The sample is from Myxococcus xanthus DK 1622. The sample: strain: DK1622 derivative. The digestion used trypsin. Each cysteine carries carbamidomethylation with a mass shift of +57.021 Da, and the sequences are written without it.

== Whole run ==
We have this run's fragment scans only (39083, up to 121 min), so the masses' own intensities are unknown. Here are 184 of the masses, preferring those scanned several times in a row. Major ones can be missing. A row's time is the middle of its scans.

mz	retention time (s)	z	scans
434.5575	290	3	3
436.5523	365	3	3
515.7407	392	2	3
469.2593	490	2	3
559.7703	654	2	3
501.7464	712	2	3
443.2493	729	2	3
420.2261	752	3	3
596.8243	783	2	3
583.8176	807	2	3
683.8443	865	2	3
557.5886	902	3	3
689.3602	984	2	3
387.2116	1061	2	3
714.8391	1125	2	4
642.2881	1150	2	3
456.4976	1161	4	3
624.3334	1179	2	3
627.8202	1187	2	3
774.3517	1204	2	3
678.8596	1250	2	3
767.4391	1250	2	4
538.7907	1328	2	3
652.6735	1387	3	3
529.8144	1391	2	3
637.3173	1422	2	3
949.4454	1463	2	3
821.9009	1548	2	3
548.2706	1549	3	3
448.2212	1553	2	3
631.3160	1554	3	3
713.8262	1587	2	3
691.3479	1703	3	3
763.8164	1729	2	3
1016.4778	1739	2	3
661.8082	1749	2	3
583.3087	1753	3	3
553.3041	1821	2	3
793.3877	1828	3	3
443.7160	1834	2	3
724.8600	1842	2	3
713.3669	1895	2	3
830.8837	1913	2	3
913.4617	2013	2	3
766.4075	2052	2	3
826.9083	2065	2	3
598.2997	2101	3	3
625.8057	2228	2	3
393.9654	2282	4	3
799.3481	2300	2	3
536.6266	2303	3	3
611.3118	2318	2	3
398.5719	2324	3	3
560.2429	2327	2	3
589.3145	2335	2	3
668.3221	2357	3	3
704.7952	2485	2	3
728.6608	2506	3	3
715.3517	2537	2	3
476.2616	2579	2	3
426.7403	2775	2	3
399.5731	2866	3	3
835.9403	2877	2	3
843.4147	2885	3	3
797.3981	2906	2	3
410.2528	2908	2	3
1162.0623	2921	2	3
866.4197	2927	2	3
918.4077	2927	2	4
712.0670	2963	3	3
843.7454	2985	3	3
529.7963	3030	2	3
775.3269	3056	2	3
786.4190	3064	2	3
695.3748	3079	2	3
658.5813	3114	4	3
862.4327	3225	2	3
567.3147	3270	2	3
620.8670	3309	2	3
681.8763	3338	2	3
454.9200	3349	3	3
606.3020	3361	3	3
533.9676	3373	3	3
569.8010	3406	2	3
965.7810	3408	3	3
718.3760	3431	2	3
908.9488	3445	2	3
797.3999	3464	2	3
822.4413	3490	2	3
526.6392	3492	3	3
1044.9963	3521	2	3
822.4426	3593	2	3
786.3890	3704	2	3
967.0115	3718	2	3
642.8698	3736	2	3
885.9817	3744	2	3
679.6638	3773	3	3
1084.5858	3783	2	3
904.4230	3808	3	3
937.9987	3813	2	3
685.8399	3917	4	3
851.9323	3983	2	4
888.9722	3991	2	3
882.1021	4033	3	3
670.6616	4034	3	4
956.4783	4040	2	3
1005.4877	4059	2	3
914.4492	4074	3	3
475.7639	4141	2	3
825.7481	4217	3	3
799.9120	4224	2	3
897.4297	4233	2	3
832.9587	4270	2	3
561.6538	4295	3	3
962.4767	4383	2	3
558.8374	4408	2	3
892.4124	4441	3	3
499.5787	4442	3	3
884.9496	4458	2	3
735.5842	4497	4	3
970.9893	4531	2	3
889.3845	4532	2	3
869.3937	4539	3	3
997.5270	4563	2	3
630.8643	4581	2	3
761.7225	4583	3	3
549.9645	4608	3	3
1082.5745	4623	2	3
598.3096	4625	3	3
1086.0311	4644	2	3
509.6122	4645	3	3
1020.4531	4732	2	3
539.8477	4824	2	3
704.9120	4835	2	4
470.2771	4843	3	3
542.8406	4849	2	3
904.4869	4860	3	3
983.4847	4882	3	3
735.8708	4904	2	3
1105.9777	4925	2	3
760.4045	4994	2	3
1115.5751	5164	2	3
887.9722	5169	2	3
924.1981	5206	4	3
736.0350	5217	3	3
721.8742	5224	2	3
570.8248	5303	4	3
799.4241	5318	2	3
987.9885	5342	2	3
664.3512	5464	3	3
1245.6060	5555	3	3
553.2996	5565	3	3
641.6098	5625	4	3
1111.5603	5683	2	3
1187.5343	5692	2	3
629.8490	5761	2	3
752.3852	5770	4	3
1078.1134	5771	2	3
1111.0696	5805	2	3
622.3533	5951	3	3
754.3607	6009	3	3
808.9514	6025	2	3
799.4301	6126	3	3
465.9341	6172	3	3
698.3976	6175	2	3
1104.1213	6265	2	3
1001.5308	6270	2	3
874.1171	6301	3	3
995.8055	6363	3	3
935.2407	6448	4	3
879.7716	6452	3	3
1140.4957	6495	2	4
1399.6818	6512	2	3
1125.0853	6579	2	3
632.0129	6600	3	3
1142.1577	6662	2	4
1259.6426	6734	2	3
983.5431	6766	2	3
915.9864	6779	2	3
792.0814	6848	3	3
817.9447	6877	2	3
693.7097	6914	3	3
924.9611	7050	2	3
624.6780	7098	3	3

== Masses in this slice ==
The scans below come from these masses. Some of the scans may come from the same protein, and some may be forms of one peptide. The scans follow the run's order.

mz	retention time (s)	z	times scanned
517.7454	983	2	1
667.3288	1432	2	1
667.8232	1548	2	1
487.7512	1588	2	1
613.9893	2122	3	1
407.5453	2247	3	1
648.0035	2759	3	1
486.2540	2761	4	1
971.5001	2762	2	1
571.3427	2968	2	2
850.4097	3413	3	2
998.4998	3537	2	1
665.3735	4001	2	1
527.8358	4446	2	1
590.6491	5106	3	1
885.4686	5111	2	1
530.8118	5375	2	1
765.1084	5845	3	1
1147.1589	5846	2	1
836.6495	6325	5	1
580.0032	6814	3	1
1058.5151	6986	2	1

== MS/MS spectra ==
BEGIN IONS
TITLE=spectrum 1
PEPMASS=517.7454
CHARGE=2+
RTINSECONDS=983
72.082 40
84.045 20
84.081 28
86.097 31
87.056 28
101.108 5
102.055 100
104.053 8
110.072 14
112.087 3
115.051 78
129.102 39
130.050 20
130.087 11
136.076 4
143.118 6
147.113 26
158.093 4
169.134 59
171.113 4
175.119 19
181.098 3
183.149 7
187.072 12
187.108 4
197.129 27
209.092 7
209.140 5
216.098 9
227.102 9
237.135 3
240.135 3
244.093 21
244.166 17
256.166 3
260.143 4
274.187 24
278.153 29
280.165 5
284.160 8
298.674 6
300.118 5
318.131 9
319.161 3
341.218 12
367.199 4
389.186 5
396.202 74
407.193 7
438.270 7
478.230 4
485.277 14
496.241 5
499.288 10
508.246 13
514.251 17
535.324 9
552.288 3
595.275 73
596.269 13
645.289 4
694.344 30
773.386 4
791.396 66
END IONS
Peptide: GGEPVSTEMK 0.99
Peak assignments:
- 147.113: y(1)
- 278.153: y(2)
- 407.193: y(3)
- 508.246: y(4)
- 595.275: y(5)
- 694.344: y(6)
- 791.396: y(7)
- 396.202: y(7)(2+)
- 115.051: b(2)
- 244.093: b(3)
- 129.102: y(1)-H2O
- 130.087: y(1)-NH3
- 260.143: y(2)-H2O
- 389.186: y(3)-H2O
- 773.386: y(7)-H2O
- 87.056: a(2)
- 216.098: a(3)
- 169.134: internal-PV-CO
- 187.072: internal-GE
- 187.108: internal-VS
- 197.129: internal-PV
- 209.092: internal-EP-H2O
- 227.102: internal-EP
- 284.160: internal-PVS
- 300.118: internal-STE-H2O
- 318.131: internal-STE
- 514.251: internal-PVSTE
- 645.289: internal-PVSTEM
- 72.082: Imm-V
- 84.045: Imm-E-H2O
- 84.081: Imm-K-NH3
- 101.108: Imm-K
- 102.055: Imm-E
- 104.053: Imm-M

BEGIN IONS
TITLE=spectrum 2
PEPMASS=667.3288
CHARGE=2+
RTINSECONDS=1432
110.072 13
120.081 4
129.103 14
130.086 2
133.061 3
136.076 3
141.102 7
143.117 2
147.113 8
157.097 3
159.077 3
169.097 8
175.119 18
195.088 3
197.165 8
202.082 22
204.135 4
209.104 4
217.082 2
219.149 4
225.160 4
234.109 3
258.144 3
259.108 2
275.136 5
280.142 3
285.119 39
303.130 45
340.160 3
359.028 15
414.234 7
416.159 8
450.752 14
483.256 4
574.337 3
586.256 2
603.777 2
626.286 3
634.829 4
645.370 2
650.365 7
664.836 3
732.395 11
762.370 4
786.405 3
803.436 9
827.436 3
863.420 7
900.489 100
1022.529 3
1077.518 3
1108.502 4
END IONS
Peptide: SNTMPASAATQVR 0.99
Peak assignments:
- 175.119: y(1)
- 574.337: y(5)
- 645.370: y(6)
- 732.395: y(7)
- 803.436: y(8)
- 900.489: y(9)
- 450.752: y(9)(2+)
- 202.082: b(2)
- 303.130: b(3)
- 786.405: y(8)-NH3
- 285.119: b(3)-H2O
- 416.159: b(4)-H2O
- 275.136: a(3)
- 141.102: internal-PA-CO
- 159.077: internal-AS
- 169.097: internal-PA

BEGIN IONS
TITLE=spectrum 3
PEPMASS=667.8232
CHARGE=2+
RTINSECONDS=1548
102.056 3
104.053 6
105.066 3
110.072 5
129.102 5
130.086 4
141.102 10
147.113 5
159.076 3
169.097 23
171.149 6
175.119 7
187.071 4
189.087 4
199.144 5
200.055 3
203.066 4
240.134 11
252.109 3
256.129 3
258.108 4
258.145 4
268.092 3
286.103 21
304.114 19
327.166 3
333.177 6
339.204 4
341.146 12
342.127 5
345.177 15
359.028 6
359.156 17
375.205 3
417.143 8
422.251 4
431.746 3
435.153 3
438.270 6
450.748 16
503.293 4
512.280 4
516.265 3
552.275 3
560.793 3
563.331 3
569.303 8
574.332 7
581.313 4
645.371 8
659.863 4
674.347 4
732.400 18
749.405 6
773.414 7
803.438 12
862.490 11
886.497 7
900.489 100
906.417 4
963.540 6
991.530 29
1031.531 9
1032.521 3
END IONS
Against scan 2, this peptide measures about 0.99 Da heavier. The peaks in common include that scan's y(1), y(5), y(6), y(7), y(8), y(9) and y(9)(2+). Moved by the same mass: scan 2's b(2) to 203.066, b(3) to 304.114.
Peptide: SN[Deamidated]TMPASAATQVR 0.98
Peak assignments:
- 175.119: y(1)
- 503.293: y(4)
- 574.332: y(5)
- 645.371: y(6)
- 732.400: y(7)
- 803.438: y(8)
- 900.489: y(9)
- 450.748: y(9)(2+)
- 1031.531: y(10)
- 516.265: y(10)(2+)
- 203.066: b(2)
- 304.114: b(3)
- 435.153: b(4)
- 286.103: b(3)-H2O
- 417.143: b(4)-H2O
- 141.102: internal-PA-CO
- 159.076: internal-AS
- 169.097: internal-PA
- 256.129: internal-PAS
- 327.166: internal-PASA
- 104.053: Imm-M

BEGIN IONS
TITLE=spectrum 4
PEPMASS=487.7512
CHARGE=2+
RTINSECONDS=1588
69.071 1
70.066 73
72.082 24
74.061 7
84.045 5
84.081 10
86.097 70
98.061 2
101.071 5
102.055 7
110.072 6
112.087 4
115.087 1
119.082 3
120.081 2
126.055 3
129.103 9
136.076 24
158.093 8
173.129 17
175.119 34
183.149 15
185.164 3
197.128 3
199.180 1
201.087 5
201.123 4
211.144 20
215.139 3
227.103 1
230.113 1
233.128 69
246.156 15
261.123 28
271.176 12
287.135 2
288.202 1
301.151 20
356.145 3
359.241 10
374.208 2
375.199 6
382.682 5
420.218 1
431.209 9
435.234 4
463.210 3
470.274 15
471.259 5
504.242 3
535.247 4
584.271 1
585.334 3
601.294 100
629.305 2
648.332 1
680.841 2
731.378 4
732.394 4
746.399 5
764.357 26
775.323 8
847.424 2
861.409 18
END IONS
Peptide: IPYPEEAR 0.99
Peak assignments:
- 175.119: y(1)
- 246.156: y(2)
- 375.199: y(3)
- 504.242: y(4)
- 601.294: y(5)
- 301.151: y(5)(2+)
- 764.357: y(6)
- 382.682: y(6)(2+)
- 861.409: y(7)
- 431.209: y(7)(2+)
- 211.144: b(2)
- 374.208: b(3)
- 471.259: b(4)
- 158.093: y(1)-NH3
- 584.271: y(5)-NH3
- 183.149: a(2)
- 201.087: internal-EA
- 227.103: internal-PE
- 233.128: internal-PY-CO
- 261.123: internal-PY
- 356.145: internal-PEE
- 70.066: Imm-P
- 84.045: Imm-E-H2O
- 86.097: Imm-L/I
- 102.055: Imm-E
- 112.087: Imm-R-NH3
- 136.076: Imm-Y

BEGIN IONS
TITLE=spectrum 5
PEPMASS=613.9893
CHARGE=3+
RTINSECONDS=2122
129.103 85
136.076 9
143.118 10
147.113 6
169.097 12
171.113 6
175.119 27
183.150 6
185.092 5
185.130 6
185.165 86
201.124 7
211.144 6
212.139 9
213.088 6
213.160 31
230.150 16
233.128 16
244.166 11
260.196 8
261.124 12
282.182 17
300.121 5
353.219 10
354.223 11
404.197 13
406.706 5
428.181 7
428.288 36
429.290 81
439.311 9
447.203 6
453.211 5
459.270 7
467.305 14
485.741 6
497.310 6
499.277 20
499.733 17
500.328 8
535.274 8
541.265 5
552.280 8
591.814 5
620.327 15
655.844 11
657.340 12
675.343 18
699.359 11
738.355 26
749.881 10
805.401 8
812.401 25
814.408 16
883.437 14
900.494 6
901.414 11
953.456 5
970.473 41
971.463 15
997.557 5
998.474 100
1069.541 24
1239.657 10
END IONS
Peptide: LVETSAGLVSAHSENAVR 0.99
Peak assignments:
- 175.119: y(1)
- 459.270: y(4)
- 675.343: y(6)
- 812.401: y(7)
- 406.706: y(7)(2+)
- 883.437: y(8)
- 970.473: y(9)
- 485.741: y(9)(2+)
- 1069.541: y(10)
- 535.274: y(10)(2+)
- 591.814: y(11)(2+)
- 1239.657: y(12)
- 620.327: y(12)(2+)
- 655.844: y(13)(2+)
- 699.359: y(14)(2+)
- 749.881: y(15)(2+)
- 814.408: y(16)(2+)
- 213.160: b(2)
- 657.340: y(6)-H2O
- 953.456: y(9)-NH3
- 805.401: y(16)-H2O(2+)
- 185.165: a(2)

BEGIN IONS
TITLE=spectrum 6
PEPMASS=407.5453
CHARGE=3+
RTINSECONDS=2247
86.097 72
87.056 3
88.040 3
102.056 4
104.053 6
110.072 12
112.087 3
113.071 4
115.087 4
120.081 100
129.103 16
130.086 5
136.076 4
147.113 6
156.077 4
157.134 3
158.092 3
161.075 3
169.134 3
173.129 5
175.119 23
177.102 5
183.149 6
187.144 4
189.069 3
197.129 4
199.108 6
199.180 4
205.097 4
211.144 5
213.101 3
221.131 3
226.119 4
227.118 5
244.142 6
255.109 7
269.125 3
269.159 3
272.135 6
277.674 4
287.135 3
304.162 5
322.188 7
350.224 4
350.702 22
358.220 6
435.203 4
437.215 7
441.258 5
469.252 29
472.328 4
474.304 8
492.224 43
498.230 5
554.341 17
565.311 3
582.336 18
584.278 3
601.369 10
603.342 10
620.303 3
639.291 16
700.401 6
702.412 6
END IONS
Peptide: SRPQLFGMER 0.99
Peak assignments:
- 175.119: y(1)
- 304.162: y(2)
- 435.203: y(3)
- 492.224: y(4)
- 639.291: y(5)
- 244.142: b(2)
- 469.252: b(4)
- 582.336: b(5)
- 158.092: y(1)-NH3
- 287.135: y(2)-NH3
- 565.311: b(5)-NH3
- 441.258: a(4)
- 554.341: a(5)
- 161.075: internal-GM-CO
- 177.102: internal-FG-CO
- 189.069: internal-GM
- 205.097: internal-FG
- 226.119: internal-PQ
- 86.097: Imm-L/I
- 102.056: Imm-E
- 104.053: Imm-M
- 112.087: Imm-R-NH3
- 120.081: Imm-F

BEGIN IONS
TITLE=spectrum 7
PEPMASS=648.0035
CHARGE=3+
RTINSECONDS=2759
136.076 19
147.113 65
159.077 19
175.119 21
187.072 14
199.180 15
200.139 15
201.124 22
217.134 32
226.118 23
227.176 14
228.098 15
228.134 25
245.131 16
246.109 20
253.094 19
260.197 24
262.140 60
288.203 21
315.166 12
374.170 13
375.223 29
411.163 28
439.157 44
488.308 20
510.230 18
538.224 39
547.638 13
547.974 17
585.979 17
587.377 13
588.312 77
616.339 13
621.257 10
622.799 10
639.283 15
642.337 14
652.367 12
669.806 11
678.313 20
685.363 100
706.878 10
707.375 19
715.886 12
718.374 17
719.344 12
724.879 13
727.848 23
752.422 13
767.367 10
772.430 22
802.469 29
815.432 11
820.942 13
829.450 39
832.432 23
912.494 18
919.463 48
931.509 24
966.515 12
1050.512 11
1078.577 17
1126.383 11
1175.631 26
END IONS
Peptide: ADDHVTKPFESQVLLDK 0.99
Peak assignments:
- 147.113: y(1)
- 262.140: y(2)
- 375.223: y(3)
- 488.308: y(4)
- 587.377: y(5)
- 802.469: y(7)
- 931.509: y(8)
- 1078.577: y(9)
- 1175.631: y(10)
- 588.312: y(10)(2+)
- 652.367: y(11)(2+)
- 752.422: y(13)(2+)
- 547.638: y(14)(3+)
- 585.979: y(15)(3+)
- 187.072: b(2)
- 439.157: b(4)
- 538.224: b(5)
- 767.367: b(7)
- 678.313: b(12)(2+)
- 727.848: b(13)(2+)
- 621.257: b(6)-H2O
- 669.806: b(12)-NH3(2+)
- 719.344: b(13)-NH3(2+)
- 159.077: a(2)
- 411.163: a(4)
- 510.230: a(5)
- 199.180: internal-LL-CO
- 200.139: internal-QV-CO
- 201.124: internal-VT
- 227.176: internal-LL
- 228.134: internal-QV
- 253.094: internal-DH
- 315.166: internal-SQV
- 374.170: internal-PFE
- 547.974: y(14)(3+) M+1

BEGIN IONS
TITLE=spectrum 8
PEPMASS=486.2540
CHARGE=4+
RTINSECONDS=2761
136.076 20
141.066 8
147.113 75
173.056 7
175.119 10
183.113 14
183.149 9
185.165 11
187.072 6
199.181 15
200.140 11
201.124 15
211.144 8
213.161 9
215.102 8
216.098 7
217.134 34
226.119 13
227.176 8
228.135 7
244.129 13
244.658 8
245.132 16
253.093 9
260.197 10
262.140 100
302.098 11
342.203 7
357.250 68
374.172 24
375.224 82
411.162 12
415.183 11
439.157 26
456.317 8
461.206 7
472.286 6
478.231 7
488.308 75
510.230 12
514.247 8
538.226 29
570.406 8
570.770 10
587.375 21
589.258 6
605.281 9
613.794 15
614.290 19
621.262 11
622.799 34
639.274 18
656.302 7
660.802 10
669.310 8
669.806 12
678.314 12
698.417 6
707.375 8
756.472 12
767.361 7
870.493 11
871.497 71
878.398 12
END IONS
Same neutral mass as scan 7, at another charge and at about the same time. Shared peaks include scan 7's b(4), b(5), b(12)(2+), y(1), y(2), y(3), y(4) and y(5).
Peptide: ADDHVTKPFESQVLLDK 0.99
Peak assignments:
- 147.113: y(1)
- 262.140: y(2)
- 375.224: y(3)
- 488.308: y(4)
- 244.658: y(4)(2+)
- 587.375: y(5)
- 187.072: b(2)
- 302.098: b(3)
- 439.157: b(4)
- 538.226: b(5)
- 639.274: b(6)
- 570.770: b(10)(2+)
- 614.290: b(11)(2+)
- 678.314: b(12)(2+)
- 244.129: y(2)-H2O
- 621.262: b(6)-H2O
- 605.281: b(11)-H2O(2+)
- 669.310: b(12)-H2O(2+)
- 669.806: b(12)-NH3(2+)
- 411.162: a(4)
- 510.230: a(5)
- 183.113: internal-VT-H2O
- 185.165: internal-VL-CO
- 199.181: internal-LL-CO
- 200.140: internal-QV-CO
- 201.124: internal-VT
- 213.161: internal-VL
- 216.098: internal-SQ
- 227.176: internal-LL
- 228.135: internal-QV
- 253.093: internal-DH
- 342.203: internal-LLD
- 374.172: internal-PFE
- 461.206: internal-PFES
- 589.258: internal-PFESQ

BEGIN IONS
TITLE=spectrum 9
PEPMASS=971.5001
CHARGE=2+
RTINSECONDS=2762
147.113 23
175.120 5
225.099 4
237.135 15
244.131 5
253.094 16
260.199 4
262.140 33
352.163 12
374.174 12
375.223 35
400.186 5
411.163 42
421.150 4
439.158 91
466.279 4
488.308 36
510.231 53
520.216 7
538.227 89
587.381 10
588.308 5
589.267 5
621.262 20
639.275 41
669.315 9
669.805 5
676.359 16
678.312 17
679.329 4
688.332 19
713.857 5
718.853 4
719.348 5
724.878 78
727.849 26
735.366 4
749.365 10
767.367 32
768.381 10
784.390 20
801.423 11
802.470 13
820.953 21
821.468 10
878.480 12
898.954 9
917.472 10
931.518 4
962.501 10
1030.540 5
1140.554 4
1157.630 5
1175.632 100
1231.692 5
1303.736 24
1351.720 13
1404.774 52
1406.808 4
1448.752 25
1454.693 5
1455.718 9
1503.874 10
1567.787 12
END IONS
Same neutral mass as scan 8, at another charge and at about the same time. The peaks in common include that scan's b(5), b(6), b(12)(2+), y(1), y(2), y(3), y(4) and y(5).
Peptide: ADDHVTKPFESQVLLDK 0.99
Peak assignments:
- 147.113: y(1)
- 262.140: y(2)
- 375.223: y(3)
- 488.308: y(4)
- 587.381: y(5)
- 802.470: y(7)
- 931.518: y(8)
- 1175.632: y(10)
- 1303.736: y(11)
- 1404.774: y(12)
- 820.953: y(14)(2+)
- 878.480: y(15)(2+)
- 439.158: b(4)
- 538.227: b(5)
- 639.275: b(6)
- 767.367: b(7)
- 678.312: b(12)(2+)
- 1454.693: b(13)
- 727.849: b(13)(2+)
- 1567.787: b(14)
- 784.390: b(14)(2+)
- 244.131: y(2)-H2O
- 1157.630: y(10)-H2O
- 421.150: b(4)-H2O
- 520.216: b(5)-H2O
- 621.262: b(6)-H2O
- 749.365: b(7)-H2O
- 669.315: b(12)-H2O(2+)
- 669.805: b(12)-NH3(2+)
- 718.853: b(13)-H2O(2+)
- 411.163: a(4)
- 510.231: a(5)
- 962.501: p-H2O(2+)
- 225.099: internal-DH-CO
- 237.135: internal-HV
- 253.094: internal-DH
- 352.163: internal-DHV
- 374.174: internal-PFE
- 466.279: internal-HVTK
- 688.332: internal-PFESQV
- 719.348: b(13)-H2O(2+) M+1

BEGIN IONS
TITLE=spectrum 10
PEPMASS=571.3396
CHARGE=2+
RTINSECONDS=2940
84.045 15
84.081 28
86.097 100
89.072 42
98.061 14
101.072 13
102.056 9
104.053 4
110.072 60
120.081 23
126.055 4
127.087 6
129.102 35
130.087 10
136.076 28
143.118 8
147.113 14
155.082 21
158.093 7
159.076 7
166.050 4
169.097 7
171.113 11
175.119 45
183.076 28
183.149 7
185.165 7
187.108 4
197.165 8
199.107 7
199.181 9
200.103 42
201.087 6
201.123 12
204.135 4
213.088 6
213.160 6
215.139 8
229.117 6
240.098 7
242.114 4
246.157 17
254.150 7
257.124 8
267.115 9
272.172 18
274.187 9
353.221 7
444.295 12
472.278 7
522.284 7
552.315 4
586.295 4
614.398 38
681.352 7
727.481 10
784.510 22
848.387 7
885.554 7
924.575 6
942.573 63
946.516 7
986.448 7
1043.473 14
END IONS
Peptide: AQGTGLGLAVVR 0.99
Peak assignments:
- 175.119: y(1)
- 274.187: y(2)
- 444.295: y(4)
- 614.398: y(6)
- 727.481: y(7)
- 784.510: y(8)
- 885.554: y(9)
- 942.573: y(10)
- 200.103: b(2)
- 257.124: b(3)
- 158.093: y(1)-NH3
- 183.076: b(2)-NH3
- 240.098: b(3)-NH3
- 681.352: b(8)-NH3
- 143.118: internal-GL-CO
- 159.076: internal-GT
- 171.113: internal-GL
- 84.045: Imm-Q-NH3
- 86.097: Imm-L/I
- 101.072: Imm-Q

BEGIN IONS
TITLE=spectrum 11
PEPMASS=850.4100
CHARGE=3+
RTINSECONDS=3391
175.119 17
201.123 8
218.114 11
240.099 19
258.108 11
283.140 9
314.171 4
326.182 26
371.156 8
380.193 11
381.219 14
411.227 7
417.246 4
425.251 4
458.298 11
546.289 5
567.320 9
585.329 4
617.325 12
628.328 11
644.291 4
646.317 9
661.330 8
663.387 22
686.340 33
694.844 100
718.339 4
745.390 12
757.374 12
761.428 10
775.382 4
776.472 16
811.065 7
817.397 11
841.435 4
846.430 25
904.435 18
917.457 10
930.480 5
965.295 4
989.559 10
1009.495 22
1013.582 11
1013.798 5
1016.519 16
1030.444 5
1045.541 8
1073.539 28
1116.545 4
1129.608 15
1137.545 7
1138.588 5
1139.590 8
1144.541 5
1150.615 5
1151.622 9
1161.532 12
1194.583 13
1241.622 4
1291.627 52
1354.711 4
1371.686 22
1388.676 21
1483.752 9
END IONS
Peptide: EQFDGKEVDLPPGQYTQAELER 0.99
Peak assignments:
- 175.119: y(1)
- 417.246: y(3)
- 546.289: y(4)
- 617.325: y(5)
- 745.390: y(6)
- 846.430: y(7)
- 1009.495: y(8)
- 1137.545: y(9)
- 1194.583: y(10)
- 1291.627: y(11)
- 646.317: y(11)(2+)
- 1388.676: y(12)
- 694.844: y(12)(2+)
- 258.108: b(2)
- 1161.532: b(10)
- 1483.752: y(13)-H2O
- 240.099: b(2)-H2O
- 1030.444: b(9)-H2O
- 283.140: internal-PGQ
- 314.171: internal-AEL
- 380.193: internal-PPGQ

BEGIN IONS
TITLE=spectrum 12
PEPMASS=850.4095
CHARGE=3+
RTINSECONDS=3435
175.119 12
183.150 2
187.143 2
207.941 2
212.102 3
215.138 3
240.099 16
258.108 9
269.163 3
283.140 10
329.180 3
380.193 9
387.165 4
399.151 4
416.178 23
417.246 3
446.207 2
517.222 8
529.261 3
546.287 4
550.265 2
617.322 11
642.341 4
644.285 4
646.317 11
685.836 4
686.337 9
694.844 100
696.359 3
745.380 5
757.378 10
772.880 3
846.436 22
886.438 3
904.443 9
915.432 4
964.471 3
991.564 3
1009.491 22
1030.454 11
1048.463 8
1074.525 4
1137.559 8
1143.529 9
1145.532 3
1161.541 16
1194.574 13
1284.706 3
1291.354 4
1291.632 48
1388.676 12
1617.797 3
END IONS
The same precursor as scan 11. Recurring here: that scan's y(7), y(8), y(9), y(10), y(11), y(11)(2+), y(12) and y(12)(2+).
Peptide: EQFDGKEVDLPPGQYTQAELER 0.99
Peak assignments:
- 175.119: y(1)
- 417.246: y(3)
- 546.287: y(4)
- 617.322: y(5)
- 745.380: y(6)
- 846.436: y(7)
- 1009.491: y(8)
- 1137.559: y(9)
- 1194.574: y(10)
- 1291.632: y(11)
- 646.317: y(11)(2+)
- 1388.676: y(12)
- 694.844: y(12)(2+)
- 258.108: b(2)
- 1048.463: b(9)
- 1161.541: b(10)
- 529.261: y(4)-NH3
- 685.836: y(12)-H2O(2+)
- 686.337: y(12)-NH3(2+)
- 240.099: b(2)-H2O
- 387.165: b(3)-H2O
- 1030.454: b(9)-H2O
- 1143.529: b(10)-H2O
- 283.140: internal-PGQ
- 380.193: internal-PPGQ
- 446.207: internal-PGQY

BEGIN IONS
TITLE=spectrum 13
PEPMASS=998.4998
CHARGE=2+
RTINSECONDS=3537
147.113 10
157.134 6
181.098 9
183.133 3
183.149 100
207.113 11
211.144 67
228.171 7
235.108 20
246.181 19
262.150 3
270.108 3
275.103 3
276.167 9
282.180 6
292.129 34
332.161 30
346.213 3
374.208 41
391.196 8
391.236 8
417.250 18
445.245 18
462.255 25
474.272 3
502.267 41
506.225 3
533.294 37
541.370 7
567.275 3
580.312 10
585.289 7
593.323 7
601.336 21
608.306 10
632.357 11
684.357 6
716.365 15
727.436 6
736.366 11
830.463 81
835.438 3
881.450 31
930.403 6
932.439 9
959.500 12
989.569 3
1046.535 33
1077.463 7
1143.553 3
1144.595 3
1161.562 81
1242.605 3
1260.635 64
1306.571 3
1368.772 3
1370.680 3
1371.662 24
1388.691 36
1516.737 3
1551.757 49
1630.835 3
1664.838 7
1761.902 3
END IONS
Peptide: YAPIYQVDSEPTVASEVK 0.99
Peak assignments:
- 147.113: y(1)
- 246.181: y(2)
- 462.255: y(4)
- 533.294: y(5)
- 632.357: y(6)
- 830.463: y(8)
- 959.500: y(9)
- 1046.535: y(10)
- 1161.562: y(11)
- 1260.635: y(12)
- 1388.691: y(13)
- 1551.757: y(14)
- 1664.838: y(15)
- 1761.902: y(16)
- 881.450: y(16)(2+)
- 235.108: b(2)
- 332.161: b(3)
- 445.245: b(4)
- 608.306: b(5)
- 736.366: b(6)
- 835.438: b(7)
- 228.171: y(2)-H2O
- 1143.553: y(11)-H2O
- 1370.680: y(13)-H2O
- 1371.662: y(13)-NH3
- 1516.737: b(14)-H2O
- 207.113: a(2)
- 417.250: a(4)
- 580.312: a(5)
- 183.149: internal-PI-CO
- 211.144: internal-PI
- 282.180: internal-API
- 292.129: internal-YQ
- 374.208: internal-PIY
- 391.196: internal-YQV
- 502.267: internal-PIYQ
- 506.225: internal-YQVD
- 585.289: internal-PTVASE
- 601.336: internal-PIYQV
- 716.365: internal-PIYQVD

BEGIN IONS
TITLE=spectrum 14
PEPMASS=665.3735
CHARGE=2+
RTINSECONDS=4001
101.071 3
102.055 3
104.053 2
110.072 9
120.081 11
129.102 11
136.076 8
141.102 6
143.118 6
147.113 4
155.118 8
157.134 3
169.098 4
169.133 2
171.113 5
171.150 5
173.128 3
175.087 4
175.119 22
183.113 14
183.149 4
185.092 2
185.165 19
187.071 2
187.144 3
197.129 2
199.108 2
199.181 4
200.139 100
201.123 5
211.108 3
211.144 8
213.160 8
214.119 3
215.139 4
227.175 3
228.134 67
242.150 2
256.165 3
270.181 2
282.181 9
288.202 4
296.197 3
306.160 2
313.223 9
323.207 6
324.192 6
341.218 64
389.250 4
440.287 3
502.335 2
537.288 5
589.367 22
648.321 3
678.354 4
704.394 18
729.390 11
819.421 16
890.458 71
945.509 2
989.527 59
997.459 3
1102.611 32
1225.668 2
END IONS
Peptide: NLLVADDSLTIR 0.99
Peak assignments:
- 175.119: y(1)
- 288.202: y(2)
- 389.250: y(3)
- 502.335: y(4)
- 589.367: y(5)
- 704.394: y(6)
- 819.421: y(7)
- 890.458: y(8)
- 989.527: y(9)
- 1102.611: y(10)
- 228.134: b(2)
- 341.218: b(3)
- 440.287: b(4)
- 211.108: b(2)-NH3
- 323.207: b(3)-H2O
- 324.192: b(3)-NH3
- 200.139: a(2)
- 313.223: a(3)
- 143.118: internal-VA-CO
- 171.113: internal-VA
- 173.128: internal-SL-CO
- 183.113: internal-SL-H2O
- 185.165: internal-LV-CO
- 187.071: internal-AD
- 187.144: internal-LT-CO
- 197.129: internal-LT-H2O
- 199.181: internal-LL-CO
- 201.123: internal-SL
- 213.160: internal-LV
- 215.139: internal-LT
- 227.175: internal-LL

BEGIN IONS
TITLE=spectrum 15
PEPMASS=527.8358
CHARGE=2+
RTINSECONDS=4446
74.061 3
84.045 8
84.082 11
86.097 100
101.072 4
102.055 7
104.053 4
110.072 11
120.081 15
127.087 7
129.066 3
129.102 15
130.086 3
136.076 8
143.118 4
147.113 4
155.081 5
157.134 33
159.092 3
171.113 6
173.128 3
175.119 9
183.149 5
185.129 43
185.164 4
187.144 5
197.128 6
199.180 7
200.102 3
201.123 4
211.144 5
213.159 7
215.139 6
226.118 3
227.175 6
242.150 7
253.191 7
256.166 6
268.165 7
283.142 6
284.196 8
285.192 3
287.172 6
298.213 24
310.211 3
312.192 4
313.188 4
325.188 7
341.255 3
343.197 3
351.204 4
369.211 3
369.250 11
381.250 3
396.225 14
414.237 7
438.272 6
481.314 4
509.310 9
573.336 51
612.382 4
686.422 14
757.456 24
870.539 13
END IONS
Peptide: ALLALPLTSR 0.99
Peak assignments:
- 175.119: y(1)
- 573.336: y(5)
- 287.172: y(5)(2+)
- 686.422: y(6)
- 757.456: y(7)
- 870.539: y(8)
- 185.129: b(2)
- 298.213: b(3)
- 369.250: b(4)
- 157.134: a(2)
- 341.255: a(4)
- 183.149: internal-LP-CO
- 187.144: internal-LT-CO
- 197.128: internal-LT-H2O
- 199.180: internal-LL-CO
- 211.144: internal-LP
- 215.139: internal-LT
- 227.175: internal-LL
- 312.192: internal-PLT
- 74.061: Imm-T
- 86.097: Imm-L/I

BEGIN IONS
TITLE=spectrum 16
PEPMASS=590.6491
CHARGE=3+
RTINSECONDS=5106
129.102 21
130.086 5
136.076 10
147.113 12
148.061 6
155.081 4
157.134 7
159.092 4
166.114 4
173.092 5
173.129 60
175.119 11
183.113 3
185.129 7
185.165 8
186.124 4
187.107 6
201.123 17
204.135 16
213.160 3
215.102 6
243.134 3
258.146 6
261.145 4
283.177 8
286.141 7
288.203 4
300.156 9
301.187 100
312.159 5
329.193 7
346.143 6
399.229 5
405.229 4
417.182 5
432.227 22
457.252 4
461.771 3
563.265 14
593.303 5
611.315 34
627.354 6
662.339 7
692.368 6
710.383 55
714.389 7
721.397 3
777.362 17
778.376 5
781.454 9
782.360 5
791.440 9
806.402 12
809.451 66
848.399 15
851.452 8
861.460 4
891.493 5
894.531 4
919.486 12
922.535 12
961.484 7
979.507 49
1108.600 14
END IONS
Peptide: ELRPDVVLADVMMPGK 0.99
Peak assignments:
- 147.113: y(1)
- 204.135: y(2)
- 301.187: y(3)
- 432.227: y(4)
- 563.265: y(5)
- 662.339: y(6)
- 777.362: y(7)
- 848.399: y(8)
- 961.484: y(9)
- 243.134: b(2)
- 611.315: b(5)
- 710.383: b(6)
- 809.451: b(7)
- 405.229: b(7)(2+)
- 922.535: b(8)
- 461.771: b(8)(2+)
- 1108.600: b(10)
- 129.102: y(1)-H2O
- 130.086: y(1)-NH3
- 186.124: y(2)-H2O
- 187.107: y(2)-NH3
- 283.177: y(3)-H2O
- 593.303: b(5)-H2O
- 692.368: b(6)-H2O
- 791.440: b(7)-H2O
- 781.454: a(7)
- 155.081: internal-PG
- 157.134: internal-LA-CO
- 185.129: internal-LA
- 185.165: internal-VL-CO
- 213.160: internal-VL
- 215.102: internal-DV
- 286.141: internal-ADV
- 300.156: internal-LAD
- 346.143: internal-DVM
- 417.182: internal-ADVM

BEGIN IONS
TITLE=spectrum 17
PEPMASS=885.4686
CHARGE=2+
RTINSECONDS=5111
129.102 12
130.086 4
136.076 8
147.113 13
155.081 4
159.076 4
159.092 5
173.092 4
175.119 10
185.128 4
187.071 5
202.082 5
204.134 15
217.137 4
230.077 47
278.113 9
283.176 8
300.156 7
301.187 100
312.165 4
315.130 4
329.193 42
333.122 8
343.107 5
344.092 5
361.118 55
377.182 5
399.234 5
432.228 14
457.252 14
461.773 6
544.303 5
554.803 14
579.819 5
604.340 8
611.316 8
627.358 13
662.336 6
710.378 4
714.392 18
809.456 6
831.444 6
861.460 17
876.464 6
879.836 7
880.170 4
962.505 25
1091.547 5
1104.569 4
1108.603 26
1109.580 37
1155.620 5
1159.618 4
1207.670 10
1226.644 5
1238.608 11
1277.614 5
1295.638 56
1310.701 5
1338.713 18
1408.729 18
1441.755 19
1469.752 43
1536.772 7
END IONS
Same neutral mass as scan 16, in a different charge state and at about the same time. Shared peaks include scan 16's b(7), b(8)(2+), b(10), y(1), y(2), y(3), y(4) and y(6).
Peptide: ELRPDVVLADVMMPGK 0.98
Peak assignments:
- 147.113: y(1)
- 204.134: y(2)
- 301.187: y(3)
- 432.228: y(4)
- 662.336: y(6)
- 1159.618: y(11)
- 399.234: b(3)
- 611.316: b(5)
- 710.378: b(6)
- 809.456: b(7)
- 461.773: b(8)(2+)
- 1108.603: b(10)
- 554.803: b(10)(2+)
- 1207.670: b(11)
- 604.340: b(11)(2+)
- 1338.713: b(12)
- 1469.752: b(13)
- 129.102: y(1)-H2O
- 130.086: y(1)-NH3
- 283.176: y(3)-H2O
- 1441.755: a(13)
- 876.464: p-H2O(2+)
- 300.156: internal-LAD
Probable co-eluting peptide: NDMLGEFTFSGIQPGR/2 at m/z 884.92, with y(1) 175.119, b(2) 230.077, y(3) 329.193, b(3) 361.118, y(4) 457.252, y(6) 627.358, y(7) 714.392, y(8) 861.460, y(9) 962.505, y(10) 1109.580, y(12) 1295.638, y(13) 1408.729

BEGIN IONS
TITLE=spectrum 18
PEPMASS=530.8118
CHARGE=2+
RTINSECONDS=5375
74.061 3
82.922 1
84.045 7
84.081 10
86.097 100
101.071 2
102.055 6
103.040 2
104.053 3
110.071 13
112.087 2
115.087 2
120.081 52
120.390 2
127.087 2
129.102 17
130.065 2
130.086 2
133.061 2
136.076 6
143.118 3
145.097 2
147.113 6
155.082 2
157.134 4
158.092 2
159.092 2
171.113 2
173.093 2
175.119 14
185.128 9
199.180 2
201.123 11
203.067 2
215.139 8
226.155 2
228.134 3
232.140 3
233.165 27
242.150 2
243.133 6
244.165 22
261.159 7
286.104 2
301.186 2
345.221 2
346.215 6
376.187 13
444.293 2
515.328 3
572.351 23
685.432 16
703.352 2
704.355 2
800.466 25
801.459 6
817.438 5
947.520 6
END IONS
Peptide: LFDLGAVLGR 0.99
Peak assignments:
- 175.119: y(1)
- 232.140: y(2)
- 345.221: y(3)
- 444.293: y(4)
- 515.328: y(5)
- 572.351: y(6)
- 685.432: y(7)
- 800.466: y(8)
- 947.520: y(9)
- 261.159: b(2)
- 376.187: b(3)
- 158.092: y(1)-NH3
- 233.165: a(2)
- 143.118: internal-LG-CO
- 171.113: internal-LG
- 228.134: internal-GAV
- 242.150: internal-LGA
- 86.097: Imm-L/I
- 112.087: Imm-R-NH3
- 120.081: Imm-F

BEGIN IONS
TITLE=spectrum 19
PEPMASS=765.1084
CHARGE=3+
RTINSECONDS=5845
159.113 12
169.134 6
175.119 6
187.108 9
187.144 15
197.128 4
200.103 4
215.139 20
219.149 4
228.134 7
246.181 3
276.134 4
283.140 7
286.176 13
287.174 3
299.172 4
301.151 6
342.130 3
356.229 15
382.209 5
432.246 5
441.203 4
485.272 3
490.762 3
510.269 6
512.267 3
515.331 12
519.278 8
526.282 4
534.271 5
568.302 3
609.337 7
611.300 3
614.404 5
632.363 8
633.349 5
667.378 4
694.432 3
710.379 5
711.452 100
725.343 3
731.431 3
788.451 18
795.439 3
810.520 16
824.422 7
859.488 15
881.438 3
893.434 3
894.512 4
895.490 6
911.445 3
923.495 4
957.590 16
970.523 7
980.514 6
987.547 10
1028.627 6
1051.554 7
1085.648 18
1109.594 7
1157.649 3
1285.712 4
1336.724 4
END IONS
Peptide: TLAPGQVQVTGGVGAFVPVGALVR 0.99
Peak assignments:
- 175.119: y(1)
- 515.331: y(5)
- 614.404: y(6)
- 711.452: y(7)
- 356.229: y(7)(2+)
- 810.520: y(8)
- 957.590: y(9)
- 1028.627: y(10)
- 1085.648: y(11)
- 215.139: b(2)
- 286.176: b(3)
- 667.378: b(7)
- 795.439: b(8)
- 894.512: b(9)
- 1109.594: b(12)
- 1336.724: b(15)
- 694.432: y(7)-NH3
- 197.128: b(2)-H2O
- 187.144: a(2)
- 228.134: internal-QV
- 276.134: internal-GAF
- 283.140: internal-PGQ
- 382.209: internal-PGQV
- 510.269: internal-PGQVQ
- 609.337: internal-PGQVQV

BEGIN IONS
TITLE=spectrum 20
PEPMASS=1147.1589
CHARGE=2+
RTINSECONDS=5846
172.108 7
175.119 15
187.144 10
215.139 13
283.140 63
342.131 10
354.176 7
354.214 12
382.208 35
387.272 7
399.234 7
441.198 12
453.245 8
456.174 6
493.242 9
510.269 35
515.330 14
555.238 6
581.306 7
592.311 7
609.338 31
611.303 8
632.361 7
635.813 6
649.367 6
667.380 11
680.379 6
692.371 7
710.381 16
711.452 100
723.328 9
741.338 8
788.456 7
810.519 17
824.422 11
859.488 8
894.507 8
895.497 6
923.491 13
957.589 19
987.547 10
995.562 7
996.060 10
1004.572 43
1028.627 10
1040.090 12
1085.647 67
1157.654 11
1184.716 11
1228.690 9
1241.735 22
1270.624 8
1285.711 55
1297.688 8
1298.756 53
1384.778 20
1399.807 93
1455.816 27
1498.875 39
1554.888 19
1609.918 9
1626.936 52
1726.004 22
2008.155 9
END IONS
The same neutral mass as scan 19, at another charge and at about the same time. The peaks in common include that scan's b(9), y(1), y(5), y(7), y(8), y(9), y(10) and y(11).
Peptide: TLAPGQVQVTGGVGAFVPVGALVR 0.99
Peak assignments:
- 175.119: y(1)
- 387.272: y(3)
- 515.330: y(5)
- 711.452: y(7)
- 810.519: y(8)
- 957.589: y(9)
- 1028.627: y(10)
- 1085.647: y(11)
- 1184.716: y(12)
- 1241.735: y(13)
- 1298.756: y(14)
- 1399.807: y(15)
- 1498.875: y(16)
- 1626.936: y(17)
- 1726.004: y(18)
- 1004.572: y(21)(2+)
- 1040.090: y(22)(2+)
- 215.139: b(2)
- 667.380: b(7)
- 894.507: b(9)
- 995.562: b(10)
- 1609.918: y(17)-NH3
- 996.060: y(21)-NH3(2+)
- 649.367: b(7)-H2O
- 187.144: a(2)
- 283.140: internal-PGQ
- 354.176: internal-APGQ
- 382.208: internal-PGQV
- 510.269: internal-PGQVQ
- 609.338: internal-PGQVQV

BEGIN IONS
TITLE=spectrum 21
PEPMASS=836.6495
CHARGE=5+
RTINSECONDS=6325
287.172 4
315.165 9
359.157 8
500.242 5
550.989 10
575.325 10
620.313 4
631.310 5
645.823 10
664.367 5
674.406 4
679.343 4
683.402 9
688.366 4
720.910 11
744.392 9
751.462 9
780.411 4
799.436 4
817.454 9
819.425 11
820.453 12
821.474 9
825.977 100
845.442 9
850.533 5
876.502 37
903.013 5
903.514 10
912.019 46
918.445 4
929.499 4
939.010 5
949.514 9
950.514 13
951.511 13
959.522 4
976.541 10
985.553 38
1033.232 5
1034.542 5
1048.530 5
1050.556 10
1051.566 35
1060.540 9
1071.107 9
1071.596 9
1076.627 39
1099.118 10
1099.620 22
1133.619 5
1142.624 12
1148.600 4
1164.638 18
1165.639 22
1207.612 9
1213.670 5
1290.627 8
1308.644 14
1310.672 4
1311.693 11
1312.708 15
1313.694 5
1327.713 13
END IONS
Peptide: unidentified

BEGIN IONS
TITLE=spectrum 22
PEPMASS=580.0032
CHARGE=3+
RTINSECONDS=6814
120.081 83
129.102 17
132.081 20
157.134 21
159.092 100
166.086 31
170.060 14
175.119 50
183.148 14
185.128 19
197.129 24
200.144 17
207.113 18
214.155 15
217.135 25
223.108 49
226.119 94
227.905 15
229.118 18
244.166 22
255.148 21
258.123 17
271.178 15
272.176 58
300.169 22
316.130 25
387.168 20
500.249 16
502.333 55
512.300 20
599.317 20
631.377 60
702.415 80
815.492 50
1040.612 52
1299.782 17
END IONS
Peptide: IAWEVVPQLAETIIR 0.99
Peak assignments:
- 175.119: y(1)
- 502.333: y(4)
- 631.377: y(5)
- 702.415: y(6)
- 815.492: y(7)
- 1040.612: y(9)
- 185.128: b(2)
- 500.249: b(4)
- 599.317: b(5)
- 271.178: y(2)-NH3
- 512.300: y(9)-NH3(2+)
- 157.134: a(2)
- 197.129: internal-VP
- 226.119: internal-PQ
- 229.118: internal-EV
- 258.123: internal-AW
- 316.130: internal-WE
- 387.168: internal-AWE
- 159.092: Imm-W

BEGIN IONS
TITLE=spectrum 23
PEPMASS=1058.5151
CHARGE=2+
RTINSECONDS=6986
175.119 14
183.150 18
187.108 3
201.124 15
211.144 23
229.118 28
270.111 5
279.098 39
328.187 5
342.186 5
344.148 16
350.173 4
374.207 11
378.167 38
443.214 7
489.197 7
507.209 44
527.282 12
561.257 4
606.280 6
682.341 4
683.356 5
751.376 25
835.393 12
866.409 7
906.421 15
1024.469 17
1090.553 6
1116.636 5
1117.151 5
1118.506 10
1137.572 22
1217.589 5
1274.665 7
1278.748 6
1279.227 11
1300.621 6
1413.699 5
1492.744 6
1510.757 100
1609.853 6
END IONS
Peptide: YDVEVPLYLSADWGDVFK 0.99
Peak assignments:
- 751.376: y(6)
- 866.409: y(7)
- 1024.469: y(9)
- 1137.572: y(10)
- 1300.621: y(11)
- 1413.699: y(12)
- 1510.757: y(13)
- 1609.853: y(14)
- 279.098: b(2)
- 378.167: b(3)
- 507.209: b(4)
- 606.280: b(5)
- 1492.744: y(13)-H2O
- 489.197: b(4)-H2O
- 350.173: a(3)
- 183.150: internal-PL-CO
- 201.124: internal-LS
- 211.144: internal-PL
- 229.118: internal-VE
- 328.187: internal-VEV
- 344.148: internal-DVE
- 374.207: internal-PLY
- 443.214: internal-DVEV

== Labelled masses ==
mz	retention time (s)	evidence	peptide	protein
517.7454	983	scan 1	GGEPVSTEMK	Energy transducer TonB (A0AAE6G5K7)
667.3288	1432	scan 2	SNTMPASAATQVR	Response regulator (Q1D3Z1)
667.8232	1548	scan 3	SN[Deamidated]TMPASAATQVR	Response regulator (Q1D3Z1)
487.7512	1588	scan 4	IPYPEEAR	Energy transducer TonB (A0AAE6G5K7)
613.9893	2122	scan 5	LVETSAGLVSAHSENAVR	histidine kinase (Q1DDD6)
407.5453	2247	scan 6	SRPQLFGMER	Lipoprotein (Q1D5D6)
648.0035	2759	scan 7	ADDHVTKPFESQVLLDK	Response regulator (Q1D3Z1)
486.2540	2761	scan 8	ADDHVTKPFESQVLLDK	Response regulator (Q1D3Z1)
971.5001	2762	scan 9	ADDHVTKPFESQVLLDK	Response regulator (Q1D3Z1)
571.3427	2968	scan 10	AQGTGLGLAVVR	histidine kinase (Q1DDD6)
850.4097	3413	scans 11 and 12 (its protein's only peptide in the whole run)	EQFDGKEVDLPPGQYTQAELER	tps (or a close relative) (rests on one peptide)
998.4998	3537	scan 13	YAPIYQVDSEPTVASEVK	Energy transducer TonB (A0AAE6G5K7)
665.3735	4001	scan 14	NLLVADDSLTIR	Response regulator (Q1D3Z1)
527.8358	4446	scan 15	ALLALPLTSR	histidine kinase (Q1DDD6)
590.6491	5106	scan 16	ELRPDVVLADVMMPGK	Response regulator (Q1D3Z1)
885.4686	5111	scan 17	ELRPDVVLADVMMPGK	Response regulator (Q1D3Z1)
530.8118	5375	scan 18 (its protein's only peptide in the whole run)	LFDLGAVLGR	Phytanoyl-CoA dioxygenase family protein (Q1DCS7) (rests on one peptide)
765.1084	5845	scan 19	TLAPGQVQVTGGVGAFVPVGALVR	Lipoprotein (Q1D5D6)
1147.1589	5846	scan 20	TLAPGQVQVTGGVGAFVPVGALVR	Lipoprotein (Q1D5D6)
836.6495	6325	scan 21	not assigned	-
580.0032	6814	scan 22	IAWEVVPQLAETIIR	Response regulator (Q1D3Z1)
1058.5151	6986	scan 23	YDVEVPLYLSADWGDVFK	Lipoprotein (Q1D5D6)

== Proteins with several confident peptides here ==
- Scans 1, 4 and 13: 3 peptides of Energy transducer TonB (BHS09_32575, A0AAE6G5K7). These scans cover residues 173-198 and 250-259 of its 267 residues.
- Scans 2, 3, 7, 8, 9, 14, 16, 17 and 22: 5 peptides of Response regulator (MXAN_4461, Q1D3Z1). These scans cover residues 4-15, 44-59, 99-115, 124-136 and 392-406 of its 420 residues.
- Scans 5, 10 and 15: 3 peptides of histidine kinase (MXAN_1077, Q1DDD6). These scans cover residues 133-150, 528-537 and 784-795 of its 830 residues.
- Scans 6, 19, 20 and 23: 3 peptides of Lipoprotein (MXAN_3957, Q1D5D6). These scans cover residues 27-50, 179-196 and 266-275 of its 303 residues.